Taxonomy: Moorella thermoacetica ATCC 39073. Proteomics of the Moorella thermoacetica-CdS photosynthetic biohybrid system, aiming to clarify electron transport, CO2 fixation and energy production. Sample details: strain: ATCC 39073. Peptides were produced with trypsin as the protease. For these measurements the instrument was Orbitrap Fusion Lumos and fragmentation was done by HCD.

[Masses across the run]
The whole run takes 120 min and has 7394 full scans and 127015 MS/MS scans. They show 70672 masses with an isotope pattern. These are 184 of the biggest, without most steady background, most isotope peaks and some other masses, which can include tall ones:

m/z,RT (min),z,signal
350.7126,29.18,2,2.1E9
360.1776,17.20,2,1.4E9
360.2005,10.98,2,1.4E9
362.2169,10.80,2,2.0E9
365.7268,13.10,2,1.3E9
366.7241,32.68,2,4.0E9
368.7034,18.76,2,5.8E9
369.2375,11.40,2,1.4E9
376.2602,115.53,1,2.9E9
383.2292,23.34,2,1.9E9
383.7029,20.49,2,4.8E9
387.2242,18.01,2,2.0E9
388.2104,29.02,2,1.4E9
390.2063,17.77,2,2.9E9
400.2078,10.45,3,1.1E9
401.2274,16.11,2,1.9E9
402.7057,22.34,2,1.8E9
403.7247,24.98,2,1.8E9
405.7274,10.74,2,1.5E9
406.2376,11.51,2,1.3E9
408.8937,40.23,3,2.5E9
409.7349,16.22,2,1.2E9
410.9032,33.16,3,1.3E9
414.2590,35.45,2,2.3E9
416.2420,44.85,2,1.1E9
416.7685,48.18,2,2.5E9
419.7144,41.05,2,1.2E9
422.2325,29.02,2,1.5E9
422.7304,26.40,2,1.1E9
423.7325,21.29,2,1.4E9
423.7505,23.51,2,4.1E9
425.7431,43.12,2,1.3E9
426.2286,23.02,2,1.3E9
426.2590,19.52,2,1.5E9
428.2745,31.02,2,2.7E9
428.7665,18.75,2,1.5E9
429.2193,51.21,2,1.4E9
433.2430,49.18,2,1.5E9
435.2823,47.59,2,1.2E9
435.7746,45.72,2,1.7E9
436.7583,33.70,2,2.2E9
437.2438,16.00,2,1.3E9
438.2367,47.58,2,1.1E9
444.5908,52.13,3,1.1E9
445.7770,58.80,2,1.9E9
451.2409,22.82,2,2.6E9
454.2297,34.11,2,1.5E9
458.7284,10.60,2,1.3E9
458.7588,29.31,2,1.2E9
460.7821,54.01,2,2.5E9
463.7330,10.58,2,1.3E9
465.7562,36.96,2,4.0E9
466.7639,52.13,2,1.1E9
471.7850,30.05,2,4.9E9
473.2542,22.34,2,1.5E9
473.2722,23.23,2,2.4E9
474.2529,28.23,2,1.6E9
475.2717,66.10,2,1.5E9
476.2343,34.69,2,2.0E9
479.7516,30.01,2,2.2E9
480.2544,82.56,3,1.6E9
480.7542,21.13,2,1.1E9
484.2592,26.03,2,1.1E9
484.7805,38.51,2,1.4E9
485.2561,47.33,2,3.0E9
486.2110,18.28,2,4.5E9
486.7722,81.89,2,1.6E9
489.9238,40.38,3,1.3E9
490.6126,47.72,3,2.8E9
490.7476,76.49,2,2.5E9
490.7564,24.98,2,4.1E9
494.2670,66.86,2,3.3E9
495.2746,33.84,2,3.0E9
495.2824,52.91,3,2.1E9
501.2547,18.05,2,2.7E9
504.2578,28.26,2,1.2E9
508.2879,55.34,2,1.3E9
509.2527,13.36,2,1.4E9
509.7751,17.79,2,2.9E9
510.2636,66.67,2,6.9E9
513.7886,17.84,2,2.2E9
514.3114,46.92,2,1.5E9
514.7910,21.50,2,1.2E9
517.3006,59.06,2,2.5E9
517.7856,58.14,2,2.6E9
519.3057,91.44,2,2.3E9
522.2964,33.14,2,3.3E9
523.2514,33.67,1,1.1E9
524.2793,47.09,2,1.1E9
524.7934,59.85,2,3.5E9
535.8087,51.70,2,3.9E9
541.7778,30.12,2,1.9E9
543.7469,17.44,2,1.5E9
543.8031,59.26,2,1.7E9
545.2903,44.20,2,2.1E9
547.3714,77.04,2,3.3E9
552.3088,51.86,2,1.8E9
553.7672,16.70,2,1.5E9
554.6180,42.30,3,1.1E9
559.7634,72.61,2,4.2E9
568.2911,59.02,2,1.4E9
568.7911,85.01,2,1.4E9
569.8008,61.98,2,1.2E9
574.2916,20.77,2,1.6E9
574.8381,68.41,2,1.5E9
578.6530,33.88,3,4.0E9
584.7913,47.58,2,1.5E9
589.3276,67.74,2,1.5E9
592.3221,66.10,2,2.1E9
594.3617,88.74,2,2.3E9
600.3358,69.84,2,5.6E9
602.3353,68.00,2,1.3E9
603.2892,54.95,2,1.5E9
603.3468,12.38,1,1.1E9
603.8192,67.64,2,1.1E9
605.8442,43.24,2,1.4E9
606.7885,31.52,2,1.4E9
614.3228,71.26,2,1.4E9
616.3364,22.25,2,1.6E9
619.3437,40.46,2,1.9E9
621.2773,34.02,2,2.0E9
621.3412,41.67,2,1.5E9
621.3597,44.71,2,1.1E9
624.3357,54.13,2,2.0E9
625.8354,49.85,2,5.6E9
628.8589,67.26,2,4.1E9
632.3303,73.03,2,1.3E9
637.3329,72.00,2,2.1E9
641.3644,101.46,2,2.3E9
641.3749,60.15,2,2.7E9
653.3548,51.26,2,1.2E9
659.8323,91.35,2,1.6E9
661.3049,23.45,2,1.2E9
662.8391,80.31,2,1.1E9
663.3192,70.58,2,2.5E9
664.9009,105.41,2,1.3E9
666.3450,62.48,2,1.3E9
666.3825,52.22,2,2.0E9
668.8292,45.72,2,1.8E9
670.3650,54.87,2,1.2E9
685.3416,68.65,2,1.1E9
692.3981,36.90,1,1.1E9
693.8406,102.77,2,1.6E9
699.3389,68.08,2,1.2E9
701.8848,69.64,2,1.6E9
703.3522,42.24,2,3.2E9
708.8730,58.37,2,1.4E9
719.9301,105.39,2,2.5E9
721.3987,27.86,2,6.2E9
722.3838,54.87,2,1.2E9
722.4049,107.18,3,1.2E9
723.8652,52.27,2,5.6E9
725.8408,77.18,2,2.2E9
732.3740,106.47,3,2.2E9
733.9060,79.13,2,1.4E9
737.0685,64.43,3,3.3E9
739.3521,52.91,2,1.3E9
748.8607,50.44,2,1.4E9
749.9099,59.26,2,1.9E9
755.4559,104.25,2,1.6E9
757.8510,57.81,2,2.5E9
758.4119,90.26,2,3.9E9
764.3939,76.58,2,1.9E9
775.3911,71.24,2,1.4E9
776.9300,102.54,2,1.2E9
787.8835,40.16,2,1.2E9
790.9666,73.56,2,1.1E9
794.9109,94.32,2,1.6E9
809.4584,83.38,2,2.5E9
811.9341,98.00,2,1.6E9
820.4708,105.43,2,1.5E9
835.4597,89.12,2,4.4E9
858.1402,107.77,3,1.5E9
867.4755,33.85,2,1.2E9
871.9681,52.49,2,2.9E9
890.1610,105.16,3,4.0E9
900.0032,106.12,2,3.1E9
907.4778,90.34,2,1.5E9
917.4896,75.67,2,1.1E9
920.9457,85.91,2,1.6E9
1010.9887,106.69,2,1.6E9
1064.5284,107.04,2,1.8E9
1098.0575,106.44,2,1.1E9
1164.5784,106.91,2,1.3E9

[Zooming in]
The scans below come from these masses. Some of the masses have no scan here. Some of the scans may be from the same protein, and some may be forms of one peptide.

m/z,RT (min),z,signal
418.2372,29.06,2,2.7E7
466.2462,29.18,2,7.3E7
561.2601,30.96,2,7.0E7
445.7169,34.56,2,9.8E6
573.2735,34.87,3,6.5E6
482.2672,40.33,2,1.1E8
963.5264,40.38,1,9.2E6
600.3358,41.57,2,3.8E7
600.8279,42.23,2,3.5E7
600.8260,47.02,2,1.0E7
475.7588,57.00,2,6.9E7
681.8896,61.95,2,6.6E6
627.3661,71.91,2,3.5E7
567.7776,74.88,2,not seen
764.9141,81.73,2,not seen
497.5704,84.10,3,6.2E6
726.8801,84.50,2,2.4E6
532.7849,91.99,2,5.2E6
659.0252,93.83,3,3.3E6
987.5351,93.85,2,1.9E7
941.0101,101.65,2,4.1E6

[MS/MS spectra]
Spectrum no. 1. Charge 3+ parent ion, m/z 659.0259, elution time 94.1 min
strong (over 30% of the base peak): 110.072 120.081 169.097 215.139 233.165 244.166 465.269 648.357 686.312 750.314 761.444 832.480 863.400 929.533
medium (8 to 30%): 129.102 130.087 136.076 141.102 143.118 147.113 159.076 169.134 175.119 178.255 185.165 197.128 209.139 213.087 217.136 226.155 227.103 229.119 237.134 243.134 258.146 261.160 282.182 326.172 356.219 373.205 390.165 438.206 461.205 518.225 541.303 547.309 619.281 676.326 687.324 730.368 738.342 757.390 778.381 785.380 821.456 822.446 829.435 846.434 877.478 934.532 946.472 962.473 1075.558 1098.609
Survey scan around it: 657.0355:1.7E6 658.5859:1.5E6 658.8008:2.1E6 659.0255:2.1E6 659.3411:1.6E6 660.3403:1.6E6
Putative IDs:
#1 FIPEYAGPAVPAITSAIEK with an M+1 precursor, probability 99%
From: Phosphoglucomutase (Moth_0221, Q2RLY3)
Fragment ions:
120.081 → imm(F)
129.102 → y(1)-H2O
130.087 → y(1)-NH3
136.076 → imm(Y)
147.113 → y(1)
233.165 → a(2)
258.146 → y(2)-H2O
261.160 → b(2)
282.182 → int(PAI)
390.165 → int(PEY)
461.205 → int(PEYA)
465.269 → y(9)++
518.225 → int(PEYAG)
541.303 → int(PAITSA)
547.309 → y(5)
648.357 → y(6)
761.444 → y(7)
778.381 → b(7)
832.480 → y(8)
929.533 → y(9)
946.472 → b(9)

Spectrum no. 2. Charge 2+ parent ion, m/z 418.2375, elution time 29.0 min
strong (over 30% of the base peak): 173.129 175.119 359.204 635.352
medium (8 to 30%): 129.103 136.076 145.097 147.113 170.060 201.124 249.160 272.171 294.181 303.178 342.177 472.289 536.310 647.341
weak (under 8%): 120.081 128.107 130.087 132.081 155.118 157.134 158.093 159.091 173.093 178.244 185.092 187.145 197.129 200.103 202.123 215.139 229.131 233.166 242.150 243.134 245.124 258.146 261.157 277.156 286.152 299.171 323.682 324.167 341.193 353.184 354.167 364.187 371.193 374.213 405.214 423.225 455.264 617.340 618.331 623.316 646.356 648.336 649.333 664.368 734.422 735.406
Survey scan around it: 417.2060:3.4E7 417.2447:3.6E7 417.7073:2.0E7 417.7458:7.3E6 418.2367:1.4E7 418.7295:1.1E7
Putative IDs:
#1 TVYLPSR, probability 98%
From: Phosphoglucomutase (Moth_0221, Q2RLY3)
Fragment ions:
136.076 → imm(Y)
158.093 → y(1)-NH3
173.129 → a(2)
175.119 → y(1)
185.092 → int(PS)
201.124 → b(2)
245.124 → y(2)-NH3
249.160 → int(YL-CO)
277.156 → int(YL)
341.193 → y(3)-H2O
342.177 → y(3)-NH3
359.204 → y(3)
364.187 → b(3)
455.264 → y(4)-NH3
472.289 → y(4)
617.340 → y(5)-H2O
618.331 → y(5)-NH3
635.352 → y(5)
734.422 → y(6)

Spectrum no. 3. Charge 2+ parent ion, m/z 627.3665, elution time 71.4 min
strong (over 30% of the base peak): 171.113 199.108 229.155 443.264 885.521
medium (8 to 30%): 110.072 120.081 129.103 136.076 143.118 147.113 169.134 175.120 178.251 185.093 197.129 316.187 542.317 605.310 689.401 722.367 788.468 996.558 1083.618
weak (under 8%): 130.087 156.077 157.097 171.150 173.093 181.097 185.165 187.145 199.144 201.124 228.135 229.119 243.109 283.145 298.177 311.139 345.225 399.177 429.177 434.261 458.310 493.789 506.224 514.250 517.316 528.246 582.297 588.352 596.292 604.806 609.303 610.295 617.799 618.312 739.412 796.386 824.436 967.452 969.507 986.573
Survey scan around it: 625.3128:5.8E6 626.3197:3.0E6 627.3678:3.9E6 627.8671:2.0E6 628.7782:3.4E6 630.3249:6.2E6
Putative IDs:
#1 AVPTPVTAWAIK, probability 99%
From: Phosphoglucomutase (Moth_0221, Q2RLY3)
Fragment ions:
129.103 → y(1)-H2O
130.087 → y(1)-NH3
143.118 → a(2)
147.113 → y(1)
169.134 → int(VP-CO)
171.113 → b(2)
173.093 → int(TA)
181.097 → int(PT-H2O)
197.129 → int(VP)
199.108 → int(PT)
201.124 → int(VT)
298.177 → int(VPT)
434.261 → y(8)-H2O++
443.264 → y(8)++
493.789 → y(9)++
517.316 → y(4)
542.317 → y(10)++
588.352 → y(5)
689.401 → y(6)
788.468 → y(7)
885.521 → y(8)
986.573 → y(9)
1083.618 → y(10)

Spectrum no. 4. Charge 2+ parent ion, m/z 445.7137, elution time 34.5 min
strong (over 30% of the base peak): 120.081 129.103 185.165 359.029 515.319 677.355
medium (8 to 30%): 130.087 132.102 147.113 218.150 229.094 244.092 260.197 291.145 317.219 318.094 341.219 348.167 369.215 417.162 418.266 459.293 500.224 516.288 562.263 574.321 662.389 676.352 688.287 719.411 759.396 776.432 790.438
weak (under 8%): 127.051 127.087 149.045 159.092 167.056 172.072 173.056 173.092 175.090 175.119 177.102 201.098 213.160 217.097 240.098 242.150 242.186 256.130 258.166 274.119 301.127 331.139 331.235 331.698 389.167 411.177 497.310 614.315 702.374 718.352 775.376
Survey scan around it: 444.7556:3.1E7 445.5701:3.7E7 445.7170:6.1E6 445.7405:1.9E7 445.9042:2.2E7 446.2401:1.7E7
Putative IDs:
#1 HYQAMGAL, probability 60%
#2 NGGVNWDK with an M+1 precursor, probability 20%
More than one peptide fits the precursor and some of the fragments.
From: Phosphoglucomutase (Moth_0221, Q2RLY3), if the peptide is right
Fragment ions, assuming the first:
132.102 → y(1)
242.150 → y(3)-H2O
301.127 → b(2)
411.177 → b(3)-H2O
500.224 → b(4)
688.287 → b(6)

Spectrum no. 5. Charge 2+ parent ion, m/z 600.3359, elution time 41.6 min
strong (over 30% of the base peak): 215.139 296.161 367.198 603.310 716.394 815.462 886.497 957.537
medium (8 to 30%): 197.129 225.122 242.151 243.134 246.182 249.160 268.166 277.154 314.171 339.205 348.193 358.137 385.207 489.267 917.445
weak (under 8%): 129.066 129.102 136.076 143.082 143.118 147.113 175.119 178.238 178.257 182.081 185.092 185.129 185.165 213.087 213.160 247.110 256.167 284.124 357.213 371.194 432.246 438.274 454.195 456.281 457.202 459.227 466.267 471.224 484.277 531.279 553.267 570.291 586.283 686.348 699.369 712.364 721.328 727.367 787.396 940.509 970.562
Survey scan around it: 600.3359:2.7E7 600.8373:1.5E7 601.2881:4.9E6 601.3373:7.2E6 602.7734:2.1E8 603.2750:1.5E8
Putative IDs:
#1 EIAAVINGGEVK, probability 99%
From: Phosphoglucomutase (Moth_0221, Q2RLY3)
Fragment ions:
129.102 → y(1)-H2O
143.082 → int(AA)
147.113 → y(1)
185.129 → int(IA)
185.165 → int(VI-CO)
213.160 → int(VI)
215.139 → a(2)
225.122 → b(2)-H2O
242.151 → int(AAV)
243.134 → b(2)
246.182 → y(2)
256.167 → int(IAA)
296.161 → b(3)-H2O
314.171 → b(3)
357.213 → y(3)-H2O
358.137 → int(NGGE)
367.198 → b(4)-H2O
385.207 → b(4)
432.246 → y(4)
456.281 → a(5)
466.267 → b(5)-H2O
484.277 → b(5)
489.267 → y(5)
586.283 → y(6)-NH3
603.310 → y(6)
699.369 → y(7)-NH3
716.394 → y(7)
815.462 → y(8)
886.497 → y(9)
940.509 → y(10)-NH3
957.537 → y(10)

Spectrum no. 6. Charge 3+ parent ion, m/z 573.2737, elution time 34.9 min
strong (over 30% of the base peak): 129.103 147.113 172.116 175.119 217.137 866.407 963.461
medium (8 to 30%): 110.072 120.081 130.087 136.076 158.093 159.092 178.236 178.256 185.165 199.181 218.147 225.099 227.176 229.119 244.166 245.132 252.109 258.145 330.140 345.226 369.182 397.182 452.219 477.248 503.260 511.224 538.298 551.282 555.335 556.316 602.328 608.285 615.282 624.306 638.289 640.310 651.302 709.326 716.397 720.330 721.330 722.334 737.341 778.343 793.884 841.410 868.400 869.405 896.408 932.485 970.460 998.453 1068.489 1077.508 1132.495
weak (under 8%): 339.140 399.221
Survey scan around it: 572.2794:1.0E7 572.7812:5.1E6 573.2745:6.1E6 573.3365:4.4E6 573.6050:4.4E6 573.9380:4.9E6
Putative IDs:
#1 MLTASHNPPEYC[+57.0215]GLK, probability 99%
From: Phosphoglucomutase (Moth_0221, Q2RLY3)
Fragment ions:
110.072 → imm(H)
129.103 → y(1)-H2O
130.087 → y(1)-NH3
136.076 → imm(Y)
147.113 → y(1)
217.137 → a(2)
245.132 → b(2)
339.140 → int(SHN)
397.182 → int(TASH)
477.248 → y(4)
640.310 → y(5)
651.302 → y(11)++
737.341 → y(13)++
793.884 → y(14)++
866.407 → y(7)
963.461 → y(8)
1077.508 → y(9)

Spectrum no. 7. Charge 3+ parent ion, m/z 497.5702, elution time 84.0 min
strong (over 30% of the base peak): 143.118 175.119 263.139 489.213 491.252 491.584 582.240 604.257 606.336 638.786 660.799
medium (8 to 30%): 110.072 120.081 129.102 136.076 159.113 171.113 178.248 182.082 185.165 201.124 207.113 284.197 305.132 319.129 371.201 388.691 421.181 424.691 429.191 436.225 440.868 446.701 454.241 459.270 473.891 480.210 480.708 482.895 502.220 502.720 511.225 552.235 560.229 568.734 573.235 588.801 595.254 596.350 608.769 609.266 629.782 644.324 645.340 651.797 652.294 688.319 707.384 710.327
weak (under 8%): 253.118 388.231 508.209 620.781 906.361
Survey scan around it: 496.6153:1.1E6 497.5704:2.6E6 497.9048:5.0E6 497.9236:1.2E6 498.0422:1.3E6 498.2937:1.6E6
Putative IDs:
#1 AVIADEFTFANVR with a calcium ion in place of two protons (+37.947 Da) (unlocalised), probability 90%
From: Phosphoglucomutase (Moth_0221, Q2RLY3)
Fragment ions:
120.081 → imm(F)
143.118 → a(2)
171.113 → b(2)
175.119 → y(1)
284.197 → b(3)
371.201 → y(3)-NH3
388.231 → y(3)
440.868 → y(11)+++
459.270 → y(4)
473.891 → y(12)+++
502.220 → y(8)-H2O++
511.225 → y(8)++
560.229 → y(9)-NH3++
568.734 → y(9)++
595.254 → y(10)-H2O++
604.257 → y(10)++
606.336 → y(5)
651.797 → y(11)-H2O++
652.294 → y(11)-H2O++ isotope
660.799 → y(11)++
707.384 → y(6)
710.327 → y(12)++

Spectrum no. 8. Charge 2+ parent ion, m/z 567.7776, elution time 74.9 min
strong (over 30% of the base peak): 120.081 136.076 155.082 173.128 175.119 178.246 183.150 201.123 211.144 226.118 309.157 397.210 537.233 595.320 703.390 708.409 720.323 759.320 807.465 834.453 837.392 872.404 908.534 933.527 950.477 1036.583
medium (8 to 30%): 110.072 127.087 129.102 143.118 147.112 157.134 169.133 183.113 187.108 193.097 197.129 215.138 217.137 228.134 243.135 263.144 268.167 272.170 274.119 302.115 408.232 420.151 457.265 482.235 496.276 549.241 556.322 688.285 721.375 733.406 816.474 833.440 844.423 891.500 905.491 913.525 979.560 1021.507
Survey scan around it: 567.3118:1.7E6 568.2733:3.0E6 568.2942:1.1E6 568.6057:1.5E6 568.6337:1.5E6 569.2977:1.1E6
Putative IDs:
#1 HYQAMGALML, probability 35%
From: Phosphoglucomutase (Moth_0221, Q2RLY3), if the peptide is right
Fragment ions:
110.072 → imm(H)
136.076 → imm(Y)
263.144 → y(2)
688.285 → b(6)
759.320 → b(7)
872.404 → b(8)

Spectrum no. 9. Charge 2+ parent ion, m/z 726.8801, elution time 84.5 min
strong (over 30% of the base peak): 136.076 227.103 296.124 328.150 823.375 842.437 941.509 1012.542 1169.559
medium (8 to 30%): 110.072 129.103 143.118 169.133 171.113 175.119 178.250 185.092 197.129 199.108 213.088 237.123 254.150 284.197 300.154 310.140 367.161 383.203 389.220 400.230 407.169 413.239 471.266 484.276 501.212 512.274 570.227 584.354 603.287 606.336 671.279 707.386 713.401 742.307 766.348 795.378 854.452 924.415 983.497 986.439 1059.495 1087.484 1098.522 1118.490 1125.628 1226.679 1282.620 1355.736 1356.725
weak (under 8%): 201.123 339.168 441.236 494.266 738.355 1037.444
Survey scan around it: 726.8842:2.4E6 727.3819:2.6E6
Against scan 7, the neutral mass is about 37.94 Da lighter. Recurring here: scan 7's b(2), b(3), y(1), y(5) and y(6).
Putative IDs:
#1 AVIADEFTFANVR, probability 99%
From: Phosphoglucomutase (Moth_0221, Q2RLY3)
Fragment ions:
143.118 → a(2)
171.113 → b(2)
175.119 → y(1)
284.197 → b(3)
606.336 → y(5)
707.386 → y(6)
854.452 → y(7)
983.497 → y(8)
1098.522 → y(9)
1169.559 → y(10)

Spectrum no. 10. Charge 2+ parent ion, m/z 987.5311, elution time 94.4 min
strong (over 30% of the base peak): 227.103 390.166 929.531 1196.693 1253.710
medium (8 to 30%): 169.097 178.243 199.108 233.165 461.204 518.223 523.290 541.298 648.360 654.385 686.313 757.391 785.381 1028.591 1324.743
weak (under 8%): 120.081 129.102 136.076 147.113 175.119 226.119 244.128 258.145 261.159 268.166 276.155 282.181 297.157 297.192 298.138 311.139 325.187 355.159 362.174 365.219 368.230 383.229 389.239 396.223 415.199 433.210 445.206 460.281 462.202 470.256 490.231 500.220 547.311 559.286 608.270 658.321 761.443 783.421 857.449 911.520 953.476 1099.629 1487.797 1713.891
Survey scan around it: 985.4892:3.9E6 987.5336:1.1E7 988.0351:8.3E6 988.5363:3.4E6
Putative IDs:
#1 FIPEYAGPAVPAITSAIEK, probability 99%
From: Phosphoglucomutase (Moth_0221, Q2RLY3)
Fragment ions:
120.081 → imm(F)
129.102 → y(1)-H2O
136.076 → imm(Y)
147.113 → y(1)
169.097 → int(PA)
199.108 → int(PE-CO)
226.119 → int(AGP)
227.103 → int(PE)
233.165 → a(2)
258.145 → y(2)-H2O
261.159 → b(2)
268.166 → int(PAV)
276.155 → y(2)
282.181 → int(PAI)
297.157 → int(AGPA)
325.187 → int(GPAV)
365.219 → int(PAVP)
383.229 → int(PAIT)
389.239 → y(3)
390.166 → int(PEY)
460.281 → y(4)
461.204 → int(PEYA)
518.223 → int(PEYAG)
541.298 → int(PAITSA)
547.311 → y(5)
648.360 → y(6)
761.443 → y(7)
857.449 → y(17)++
911.520 → y(9)-H2O
929.531 → y(9)
1028.591 → y(10)
1099.629 → y(11)
1196.693 → y(12)
1253.710 → y(13)
1324.743 → y(14)
1487.797 → y(15)
1713.891 → y(17)

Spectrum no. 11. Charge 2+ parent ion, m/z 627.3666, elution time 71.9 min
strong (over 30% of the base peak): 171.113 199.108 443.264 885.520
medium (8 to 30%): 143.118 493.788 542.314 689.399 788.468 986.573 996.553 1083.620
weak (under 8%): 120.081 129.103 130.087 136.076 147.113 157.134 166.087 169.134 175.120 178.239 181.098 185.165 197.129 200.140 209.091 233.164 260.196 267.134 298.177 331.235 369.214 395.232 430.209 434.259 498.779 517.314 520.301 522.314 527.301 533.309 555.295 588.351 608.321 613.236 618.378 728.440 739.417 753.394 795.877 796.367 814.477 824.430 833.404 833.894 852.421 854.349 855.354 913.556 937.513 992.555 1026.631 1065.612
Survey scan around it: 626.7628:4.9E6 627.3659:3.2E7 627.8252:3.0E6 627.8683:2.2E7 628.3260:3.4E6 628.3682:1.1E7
The same precursor as scan 3. Recurring here: scan 3's y(6), y(7), y(8), y(8)++, y(9), y(9)++, y(10) and y(10)++.
Putative IDs:
#1 AVPTPVTAWAIK, probability 99%
From: Phosphoglucomutase (Moth_0221, Q2RLY3)
Fragment ions:
129.103 → y(1)-H2O
130.087 → y(1)-NH3
143.118 → a(2)
147.113 → y(1)
169.134 → int(VP-CO)
171.113 → b(2)
181.098 → int(PT-H2O)
197.129 → int(VP)
199.108 → int(PT)
260.196 → y(2)
298.177 → int(VPT)
331.235 → y(3)
369.214 → b(4)
395.232 → int(VPTP)
430.209 → int(TAWA)
434.259 → y(8)-H2O++
443.264 → y(8)++
493.788 → y(9)++
517.314 → y(4)
533.309 → y(10)-H2O++
542.314 → y(10)++
555.295 → int(PVTAW)
588.351 → y(5)
689.399 → y(6)
788.468 → y(7)
885.520 → y(8)
986.573 → y(9)
1065.612 → y(10)-H2O
1083.620 → y(10)

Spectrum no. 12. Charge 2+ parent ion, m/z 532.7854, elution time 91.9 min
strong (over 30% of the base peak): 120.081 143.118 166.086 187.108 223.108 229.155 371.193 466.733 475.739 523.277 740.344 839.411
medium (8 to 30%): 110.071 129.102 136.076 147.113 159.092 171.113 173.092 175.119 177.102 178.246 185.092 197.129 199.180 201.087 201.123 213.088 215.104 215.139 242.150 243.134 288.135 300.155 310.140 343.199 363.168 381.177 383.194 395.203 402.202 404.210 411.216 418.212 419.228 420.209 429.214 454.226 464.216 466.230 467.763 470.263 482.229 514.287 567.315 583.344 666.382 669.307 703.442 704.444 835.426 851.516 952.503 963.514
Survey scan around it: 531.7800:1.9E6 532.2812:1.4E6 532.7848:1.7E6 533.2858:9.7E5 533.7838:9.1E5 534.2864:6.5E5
Putative IDs:
#1 AVAEVLTASGF, probability 99%
From: Phosphoglucomutase (Moth_0221, Q2RLY3)
Fragment ions:
120.081 → imm(F)
143.118 → a(2)
166.086 → y(1)
171.113 → b(2)
223.108 → y(2)
242.150 → b(3)
300.155 → int(VAE)
310.140 → y(3)
343.199 → a(4)
363.168 → y(4)-H2O
371.193 → b(4)
381.177 → y(4)
464.216 → y(5)-H2O
470.263 → b(5)
482.229 → y(5)
583.344 → b(6)
666.382 → b(7)-H2O

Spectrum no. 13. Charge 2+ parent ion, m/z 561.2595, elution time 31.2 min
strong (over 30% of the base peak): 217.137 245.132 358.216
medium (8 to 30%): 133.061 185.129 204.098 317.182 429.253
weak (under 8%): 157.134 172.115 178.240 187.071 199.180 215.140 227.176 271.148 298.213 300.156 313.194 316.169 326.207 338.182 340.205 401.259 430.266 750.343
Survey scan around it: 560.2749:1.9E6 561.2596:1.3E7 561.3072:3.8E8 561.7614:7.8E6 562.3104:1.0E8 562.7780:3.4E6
Putative IDs:
#1 ELEPEADYR, probability 90%
From: Phosphoglucomutase (Moth_0221, Q2RLY3)
Fragment ions:
215.140 → a(2)
338.182 → y(2)
750.343 → y(6)

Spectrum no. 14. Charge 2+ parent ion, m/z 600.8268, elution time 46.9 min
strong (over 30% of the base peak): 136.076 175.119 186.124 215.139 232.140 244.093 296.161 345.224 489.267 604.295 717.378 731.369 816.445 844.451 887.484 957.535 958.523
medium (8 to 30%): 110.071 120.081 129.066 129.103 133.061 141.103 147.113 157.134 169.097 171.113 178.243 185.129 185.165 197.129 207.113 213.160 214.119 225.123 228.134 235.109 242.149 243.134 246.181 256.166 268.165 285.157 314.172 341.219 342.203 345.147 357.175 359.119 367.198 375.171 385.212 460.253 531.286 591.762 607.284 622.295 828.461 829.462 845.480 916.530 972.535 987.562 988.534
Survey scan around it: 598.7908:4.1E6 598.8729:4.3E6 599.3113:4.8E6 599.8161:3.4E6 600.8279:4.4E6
Relative to scan 5, the neutral mass is about 0.98 Da heavier. Shared peaks include that scan's b(2), b(3), b(4), y(1), y(2) and y(5). Shifted by that mass: scan 5's y(6) to 604.295, y(7) to 717.378, y(8) to 816.445, y(9) to 887.484, y(10) to 958.523.
Putative IDs:
#1 EIAAVIN[+0.9840]GGEVK, probability 99%
From: Phosphoglucomutase (Moth_0221, Q2RLY3)
Fragment ions:
129.103 → y(1)-H2O
147.113 → y(1)
215.139 → a(2)
225.123 → b(2)-H2O
242.149 → int(AAV)
243.134 → b(2)
244.093 → int(GGE)
246.181 → y(2)
256.166 → int(IAA)
296.161 → b(3)-H2O
314.172 → b(3)
359.119 → int(N[+0.9840]GGE)
367.198 → b(4)-H2O
385.212 → b(4)
489.267 → y(5)
604.295 → y(6)
717.378 → y(7)
816.445 → y(8)
887.484 → y(9)
958.523 → y(10)

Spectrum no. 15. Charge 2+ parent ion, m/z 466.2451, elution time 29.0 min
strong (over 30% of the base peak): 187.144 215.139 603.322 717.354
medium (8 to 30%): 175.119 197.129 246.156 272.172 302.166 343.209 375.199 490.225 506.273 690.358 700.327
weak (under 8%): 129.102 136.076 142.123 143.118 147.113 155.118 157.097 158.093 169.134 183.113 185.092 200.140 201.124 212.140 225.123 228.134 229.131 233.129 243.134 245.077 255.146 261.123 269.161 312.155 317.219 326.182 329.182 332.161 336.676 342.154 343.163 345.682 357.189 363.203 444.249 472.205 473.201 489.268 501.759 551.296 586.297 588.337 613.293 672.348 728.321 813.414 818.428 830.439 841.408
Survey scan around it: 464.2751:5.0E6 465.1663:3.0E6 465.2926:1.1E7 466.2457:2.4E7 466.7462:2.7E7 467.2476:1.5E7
Putative IDs:
#1 TLNLDEAR, probability 99%
From: Phosphoglucomutase (Moth_0221, Q2RLY3)
Fragment ions:
158.093 → y(1)-NH3
175.119 → y(1)
187.144 → a(2)
197.129 → b(2)-H2O
200.140 → int(LN-CO)
215.139 → b(2)
228.134 → int(LN)
229.131 → y(2)-NH3
245.077 → int(DE)
246.156 → y(2)
312.155 → b(3)-NH3
329.182 → b(3)
343.163 → int(NLD)
357.189 → y(3)-H2O
375.199 → y(3)
472.205 → int(NLDE)
473.201 → y(4)-NH3
490.225 → y(4)
700.327 → y(6)-NH3
717.354 → y(6)
813.414 → y(7)-NH3
830.439 → y(7)
Probable second peptide in the scan: ELSPYAPR, 2+, precursor 466.75. Ions: b(2) 243.134, y(2) 272.172, y(3) 343.209, y(4) 506.273, y(5) 603.322, y(6) 690.358

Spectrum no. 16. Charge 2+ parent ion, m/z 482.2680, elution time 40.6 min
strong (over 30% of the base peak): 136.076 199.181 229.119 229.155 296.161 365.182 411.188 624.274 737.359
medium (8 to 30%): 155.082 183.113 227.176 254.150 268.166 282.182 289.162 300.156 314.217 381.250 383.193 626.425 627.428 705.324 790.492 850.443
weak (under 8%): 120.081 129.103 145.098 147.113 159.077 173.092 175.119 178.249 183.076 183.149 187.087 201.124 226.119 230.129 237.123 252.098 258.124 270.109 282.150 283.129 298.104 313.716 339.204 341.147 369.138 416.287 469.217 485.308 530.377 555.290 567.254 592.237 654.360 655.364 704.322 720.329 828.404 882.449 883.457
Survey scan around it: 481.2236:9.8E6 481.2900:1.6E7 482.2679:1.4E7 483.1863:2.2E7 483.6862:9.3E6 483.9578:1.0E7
Putative IDs:
#1 IIIGYDNR, probability 99%
From: Phosphoglucomutase (Moth_0221, Q2RLY3)
Fragment ions:
136.076 → imm(Y)
175.119 → y(1)
199.181 → a(2)
227.176 → b(2)
289.162 → y(2)
567.254 → y(4)
624.274 → y(5)
720.329 → y(6)-NH3
737.359 → y(6)
850.443 → y(7)

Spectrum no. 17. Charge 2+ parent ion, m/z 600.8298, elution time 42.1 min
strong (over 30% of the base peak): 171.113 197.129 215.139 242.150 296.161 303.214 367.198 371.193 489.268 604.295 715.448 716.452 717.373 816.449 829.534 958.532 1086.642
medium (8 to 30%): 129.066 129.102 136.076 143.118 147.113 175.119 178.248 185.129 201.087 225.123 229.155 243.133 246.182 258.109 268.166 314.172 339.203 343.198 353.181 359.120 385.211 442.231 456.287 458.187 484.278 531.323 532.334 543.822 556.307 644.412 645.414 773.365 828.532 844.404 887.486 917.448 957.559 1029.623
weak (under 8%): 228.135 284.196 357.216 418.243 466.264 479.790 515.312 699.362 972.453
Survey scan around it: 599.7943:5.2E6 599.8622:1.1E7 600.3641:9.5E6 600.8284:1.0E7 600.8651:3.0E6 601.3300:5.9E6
Same precursor as scan 14, but 5 min earlier. Recurring here: that scan's y(1), y(2), y(5), y(6), y(7), y(8), y(9) and y(10).
Putative IDs:
#1 EIAAVIN[+0.9840]GGEVK, probability 99%
From: Phosphoglucomutase (Moth_0221, Q2RLY3)
Fragment ions:
129.102 → y(1)-H2O
143.118 → int(AV-CO)
147.113 → y(1)
171.113 → int(AV)
185.129 → int(IA)
215.139 → a(2)
225.123 → b(2)-H2O
229.155 → y(2)-NH3
242.150 → int(AAV)
243.133 → b(2)
246.182 → y(2)
284.196 → int(AVI)
296.161 → b(3)-H2O
314.172 → b(3)
357.216 → y(3)-H2O
359.120 → int(N[+0.9840]GGE)
367.198 → b(4)-H2O
385.211 → b(4)
466.264 → b(5)-H2O
484.278 → b(5)
489.268 → y(5)
604.295 → y(6)
717.373 → y(7)
816.449 → y(8)
887.486 → y(9)
958.532 → y(10)

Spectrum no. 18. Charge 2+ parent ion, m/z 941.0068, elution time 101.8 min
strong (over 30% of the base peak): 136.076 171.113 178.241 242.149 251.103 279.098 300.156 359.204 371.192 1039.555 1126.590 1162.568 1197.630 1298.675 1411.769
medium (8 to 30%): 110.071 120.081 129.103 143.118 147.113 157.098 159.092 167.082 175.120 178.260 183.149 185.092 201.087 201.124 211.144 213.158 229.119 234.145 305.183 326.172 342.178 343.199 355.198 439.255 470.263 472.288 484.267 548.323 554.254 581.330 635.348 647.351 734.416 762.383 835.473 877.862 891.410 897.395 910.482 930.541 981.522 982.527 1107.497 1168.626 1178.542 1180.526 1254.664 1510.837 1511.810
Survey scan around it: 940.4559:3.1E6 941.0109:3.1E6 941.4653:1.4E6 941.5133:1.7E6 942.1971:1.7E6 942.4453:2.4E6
Relative to scan 12, this peptide measures about 816.44 Da heavier. The peaks in common include that scan's b(2), b(3), b(4) and b(5). Moved by the same mass: that scan's y(1) to 982.527 (y(8) here), y(2) to 1039.555 (y(9) here), y(3) to 1126.590 (y(10) here), y(4) to 1197.630 (y(11) here), y(5) to 1298.675 (y(12) here).
Putative IDs:
#1 AVAEVLTASGFTVYLPSR, probability 99%
From: Phosphoglucomutase (Moth_0221, Q2RLY3)
Fragment ions:
120.081 → imm(F)
136.076 → imm(Y)
143.118 → a(2)
157.098 → int(PS-CO)
167.082 → int(PS-H2O)
171.113 → b(2)
175.120 → y(1)
183.149 → int(LP-CO)
185.092 → int(PS)
201.087 → int(AE)
201.124 → int(TV)
211.144 → int(LP)
213.158 → int(VL)
229.119 → int(EV)
242.149 → b(3)
300.156 → int(VAE)
342.178 → y(3)-NH3
343.199 → a(4)
359.204 → y(3)
371.192 → b(4)
470.263 → b(5)
472.288 → y(4)
635.348 → y(5)
734.416 → y(6)
835.473 → y(7)
982.527 → y(8)
1039.555 → y(9)
1126.590 → y(10)
1197.630 → y(11)
1298.675 → y(12)
1411.769 → y(13)
1510.837 → y(14)

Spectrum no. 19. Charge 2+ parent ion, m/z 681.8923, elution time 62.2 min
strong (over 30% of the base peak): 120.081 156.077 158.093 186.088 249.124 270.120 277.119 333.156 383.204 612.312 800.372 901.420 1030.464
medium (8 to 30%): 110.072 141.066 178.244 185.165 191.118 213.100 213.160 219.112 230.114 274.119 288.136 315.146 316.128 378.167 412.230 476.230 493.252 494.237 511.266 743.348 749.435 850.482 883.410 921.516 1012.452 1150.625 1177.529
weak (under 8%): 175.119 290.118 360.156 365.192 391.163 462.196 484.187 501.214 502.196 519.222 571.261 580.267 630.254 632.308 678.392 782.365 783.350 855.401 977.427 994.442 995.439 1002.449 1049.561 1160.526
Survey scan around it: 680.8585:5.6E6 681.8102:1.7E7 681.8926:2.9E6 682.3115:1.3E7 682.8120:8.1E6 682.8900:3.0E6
Putative IDs:
#1 LVTQATANYLLR, probability 90%
From: Phosphoglucomutase (Moth_0221, Q2RLY3)
Fragment ions:
158.093 → y(1)-NH3
175.119 → y(1)
185.165 → a(2)
213.160 → b(2)
678.392 → y(5)
749.435 → y(6)
850.482 → y(7)
921.516 → y(8)
1049.561 → y(9)
1150.625 → y(10)

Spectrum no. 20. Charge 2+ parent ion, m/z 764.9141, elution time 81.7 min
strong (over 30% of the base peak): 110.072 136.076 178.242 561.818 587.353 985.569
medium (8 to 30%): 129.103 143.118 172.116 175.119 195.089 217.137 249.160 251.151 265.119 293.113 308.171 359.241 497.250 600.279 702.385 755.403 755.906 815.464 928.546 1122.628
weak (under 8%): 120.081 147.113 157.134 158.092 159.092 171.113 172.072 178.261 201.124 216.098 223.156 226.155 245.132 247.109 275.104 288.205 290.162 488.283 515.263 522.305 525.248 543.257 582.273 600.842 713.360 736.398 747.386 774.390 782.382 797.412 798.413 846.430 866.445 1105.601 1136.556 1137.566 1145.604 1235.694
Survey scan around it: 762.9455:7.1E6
Putative IDs:
#1 EYLHGLIDVEALR with an M+1 precursor, probability 99%
From: Phosphoglucomutase (Moth_0221, Q2RLY3)
Fragment ions:
110.072 → imm(H)
136.076 → imm(Y)
143.118 → int(GL-CO)
158.092 → y(1)-NH3
171.113 → int(GL)
175.119 → y(1)
195.089 → int(HG)
223.156 → int(LH-CO)
251.151 → int(LH)
265.119 → a(2)
275.104 → b(2)-H2O
288.205 → y(2)
293.113 → b(2)
308.171 → int(LHG)
359.241 → y(3)
488.283 → y(4)
515.263 → a(4)
525.248 → b(4)-H2O
543.257 → b(4)
561.818 → y(10)++
582.273 → b(5)-H2O
587.353 → y(5)
600.279 → b(5)
702.385 → y(6)
713.360 → b(6)
755.403 → prec-H2O++
755.906 → prec-NH3++
815.464 → y(7)
928.546 → y(8)
985.569 → y(9)
1105.601 → y(10)-NH3
1122.628 → y(10)

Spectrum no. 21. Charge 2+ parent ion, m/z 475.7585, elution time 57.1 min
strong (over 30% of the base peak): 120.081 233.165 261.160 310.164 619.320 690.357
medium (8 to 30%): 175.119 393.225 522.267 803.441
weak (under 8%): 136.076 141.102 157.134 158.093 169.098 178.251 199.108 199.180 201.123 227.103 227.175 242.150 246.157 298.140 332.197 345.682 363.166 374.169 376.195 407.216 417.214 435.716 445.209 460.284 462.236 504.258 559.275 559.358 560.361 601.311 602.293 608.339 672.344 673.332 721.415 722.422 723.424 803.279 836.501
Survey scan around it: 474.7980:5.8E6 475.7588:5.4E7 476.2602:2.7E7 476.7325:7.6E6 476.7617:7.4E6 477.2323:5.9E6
Putative IDs:
#1 FLAPEFAR, probability 99%
From: Phosphoglucomutase (Moth_0221, Q2RLY3)
Fragment ions:
120.081 → imm(F)
141.102 → int(AP-CO)
158.093 → y(1)-NH3
169.098 → int(AP)
175.119 → y(1)
199.108 → int(PE-CO)
227.103 → int(PE)
233.165 → a(2)
246.157 → y(2)
261.160 → b(2)
298.140 → int(APE)
310.164 → y(5)++
332.197 → b(3)
345.682 → y(6)++
374.169 → int(PEF)
376.195 → y(3)-NH3
393.225 → y(3)
445.209 → int(APEF)
504.258 → y(4)-H2O
522.267 → y(4)
601.311 → y(5)-H2O
602.293 → y(5)-NH3
619.320 → y(5)
672.344 → y(6)-H2O
673.332 → y(6)-NH3
690.357 → y(6)
803.441 → y(7)

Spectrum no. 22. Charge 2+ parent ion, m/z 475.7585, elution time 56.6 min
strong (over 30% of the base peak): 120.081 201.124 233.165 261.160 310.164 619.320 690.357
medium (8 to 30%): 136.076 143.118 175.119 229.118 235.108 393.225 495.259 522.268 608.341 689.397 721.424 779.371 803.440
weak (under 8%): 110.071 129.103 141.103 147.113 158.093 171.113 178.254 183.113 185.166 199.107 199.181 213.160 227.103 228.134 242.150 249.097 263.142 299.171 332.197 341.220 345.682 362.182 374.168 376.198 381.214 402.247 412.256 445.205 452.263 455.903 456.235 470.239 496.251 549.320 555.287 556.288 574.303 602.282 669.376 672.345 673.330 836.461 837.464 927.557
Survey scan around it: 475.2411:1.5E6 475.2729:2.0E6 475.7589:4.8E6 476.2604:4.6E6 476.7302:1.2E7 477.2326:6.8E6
Same precursor as scan 21 and at about the same time. The peaks in common include that scan's y(1), y(3), y(4), y(5), y(5)++, y(6), y(6)++ and y(7).
Putative IDs:
#1 FLAPEFAR, probability 99%
From: Phosphoglucomutase (Moth_0221, Q2RLY3)
Fragment ions:
120.081 → imm(F)
158.093 → y(1)-NH3
175.119 → y(1)
199.107 → int(PE-CO)
227.103 → int(PE)
233.165 → a(2)
261.160 → b(2)
310.164 → y(5)++
332.197 → b(3)
345.682 → y(6)++
376.198 → y(3)-NH3
393.225 → y(3)
445.205 → int(APEF)
522.268 → y(4)
619.320 → y(5)
672.345 → y(6)-H2O
673.330 → y(6)-NH3
690.357 → y(6)
803.440 → y(7)

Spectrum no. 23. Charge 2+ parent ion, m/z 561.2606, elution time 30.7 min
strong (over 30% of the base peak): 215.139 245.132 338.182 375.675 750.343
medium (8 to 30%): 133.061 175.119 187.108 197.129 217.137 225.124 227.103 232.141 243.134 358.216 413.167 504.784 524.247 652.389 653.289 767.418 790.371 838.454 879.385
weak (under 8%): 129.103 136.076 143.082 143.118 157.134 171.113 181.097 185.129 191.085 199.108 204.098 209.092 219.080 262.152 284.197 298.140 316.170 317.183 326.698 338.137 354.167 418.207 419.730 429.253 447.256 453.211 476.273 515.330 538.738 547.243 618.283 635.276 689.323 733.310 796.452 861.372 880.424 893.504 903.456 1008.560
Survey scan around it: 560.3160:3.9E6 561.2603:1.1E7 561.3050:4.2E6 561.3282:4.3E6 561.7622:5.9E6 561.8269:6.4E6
Putative IDs:
#1 ELEPEADYR, probability 99%
From: Phosphoglucomutase (Moth_0221, Q2RLY3)
Fragment ions:
136.076 → imm(Y)
175.119 → y(1)
199.108 → int(EP-CO)
209.092 → int(EP-H2O)
215.139 → a(2)
225.124 → b(2)-H2O
227.103 → int(EP)
243.134 → b(2)
298.140 → int(PEA)
338.182 → y(2)
354.167 → b(3)-H2O
375.675 → y(6)++
413.167 → int(PEAD)
453.211 → y(3)
524.247 → y(4)
635.276 → y(5)-H2O
653.289 → y(5)
733.310 → y(6)-NH3
750.343 → y(6)
861.372 → y(7)-H2O
879.385 → y(7)

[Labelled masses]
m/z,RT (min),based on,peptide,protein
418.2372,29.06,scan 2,TVYLPSR,Phosphoglucomutase (Q2RLY3)
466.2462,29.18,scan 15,TLNLDEAR,Phosphoglucomutase (Q2RLY3)
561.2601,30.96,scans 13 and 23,ELEPEADYR,Phosphoglucomutase (Q2RLY3)
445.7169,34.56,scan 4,HYQAMGAL (uncertain),"Phosphoglucomutase (Q2RLY3), if the peptide is right"
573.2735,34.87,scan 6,MLTASHNPPEYC[+57.0215]GLK,Phosphoglucomutase (Q2RLY3)
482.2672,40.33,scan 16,IIIGYDNR,Phosphoglucomutase (Q2RLY3)
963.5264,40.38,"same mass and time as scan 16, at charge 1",IIIGYDNR,Phosphoglucomutase (Q2RLY3)
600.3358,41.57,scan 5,EIAAVINGGEVK,Phosphoglucomutase (Q2RLY3)
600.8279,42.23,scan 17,EIAAVIN[+0.9840]GGEVK,Phosphoglucomutase (Q2RLY3)
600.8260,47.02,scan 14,EIAAVIN[+0.9840]GGEVK,Phosphoglucomutase (Q2RLY3)
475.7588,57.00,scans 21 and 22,FLAPEFAR,Phosphoglucomutase (Q2RLY3)
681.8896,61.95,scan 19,LVTQATANYLLR,Phosphoglucomutase (Q2RLY3)
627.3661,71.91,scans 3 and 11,AVPTPVTAWAIK,Phosphoglucomutase (Q2RLY3)
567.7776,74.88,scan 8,HYQAMGALML (only a guess),"Phosphoglucomutase (Q2RLY3), if the peptide is right"
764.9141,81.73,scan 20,EYLHGLIDVEALR with an M+1 precursor,Phosphoglucomutase (Q2RLY3)
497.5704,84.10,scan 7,AVIADEFTFANVR with a calcium ion in place of two protons (+37.947 Da) (unlocalised),Phosphoglucomutase (Q2RLY3)
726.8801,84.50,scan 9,AVIADEFTFANVR,Phosphoglucomutase (Q2RLY3)
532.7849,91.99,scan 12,AVAEVLTASGF,Phosphoglucomutase (Q2RLY3)
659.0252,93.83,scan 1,FIPEYAGPAVPAITSAIEK with an M+1 precursor,Phosphoglucomutase (Q2RLY3)
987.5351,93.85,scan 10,FIPEYAGPAVPAITSAIEK,Phosphoglucomutase (Q2RLY3)
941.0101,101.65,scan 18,AVAEVLTASGFTVYLPSR,Phosphoglucomutase (Q2RLY3)

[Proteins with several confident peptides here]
- Scans 1, 2, 3, 5, 6, 7, 9, 10, 11, 12, 13, 14, 15, 16, 17, 18, 19, 20, 21, 22 and 23: 14 peptides of Phosphoglucomutase (Moth_0221, Q2RLY3). These scans cover residues 12-36, 43-88, 97-150 and 157-178 of its 471 residues. Scans 4 and 8 may belong here too.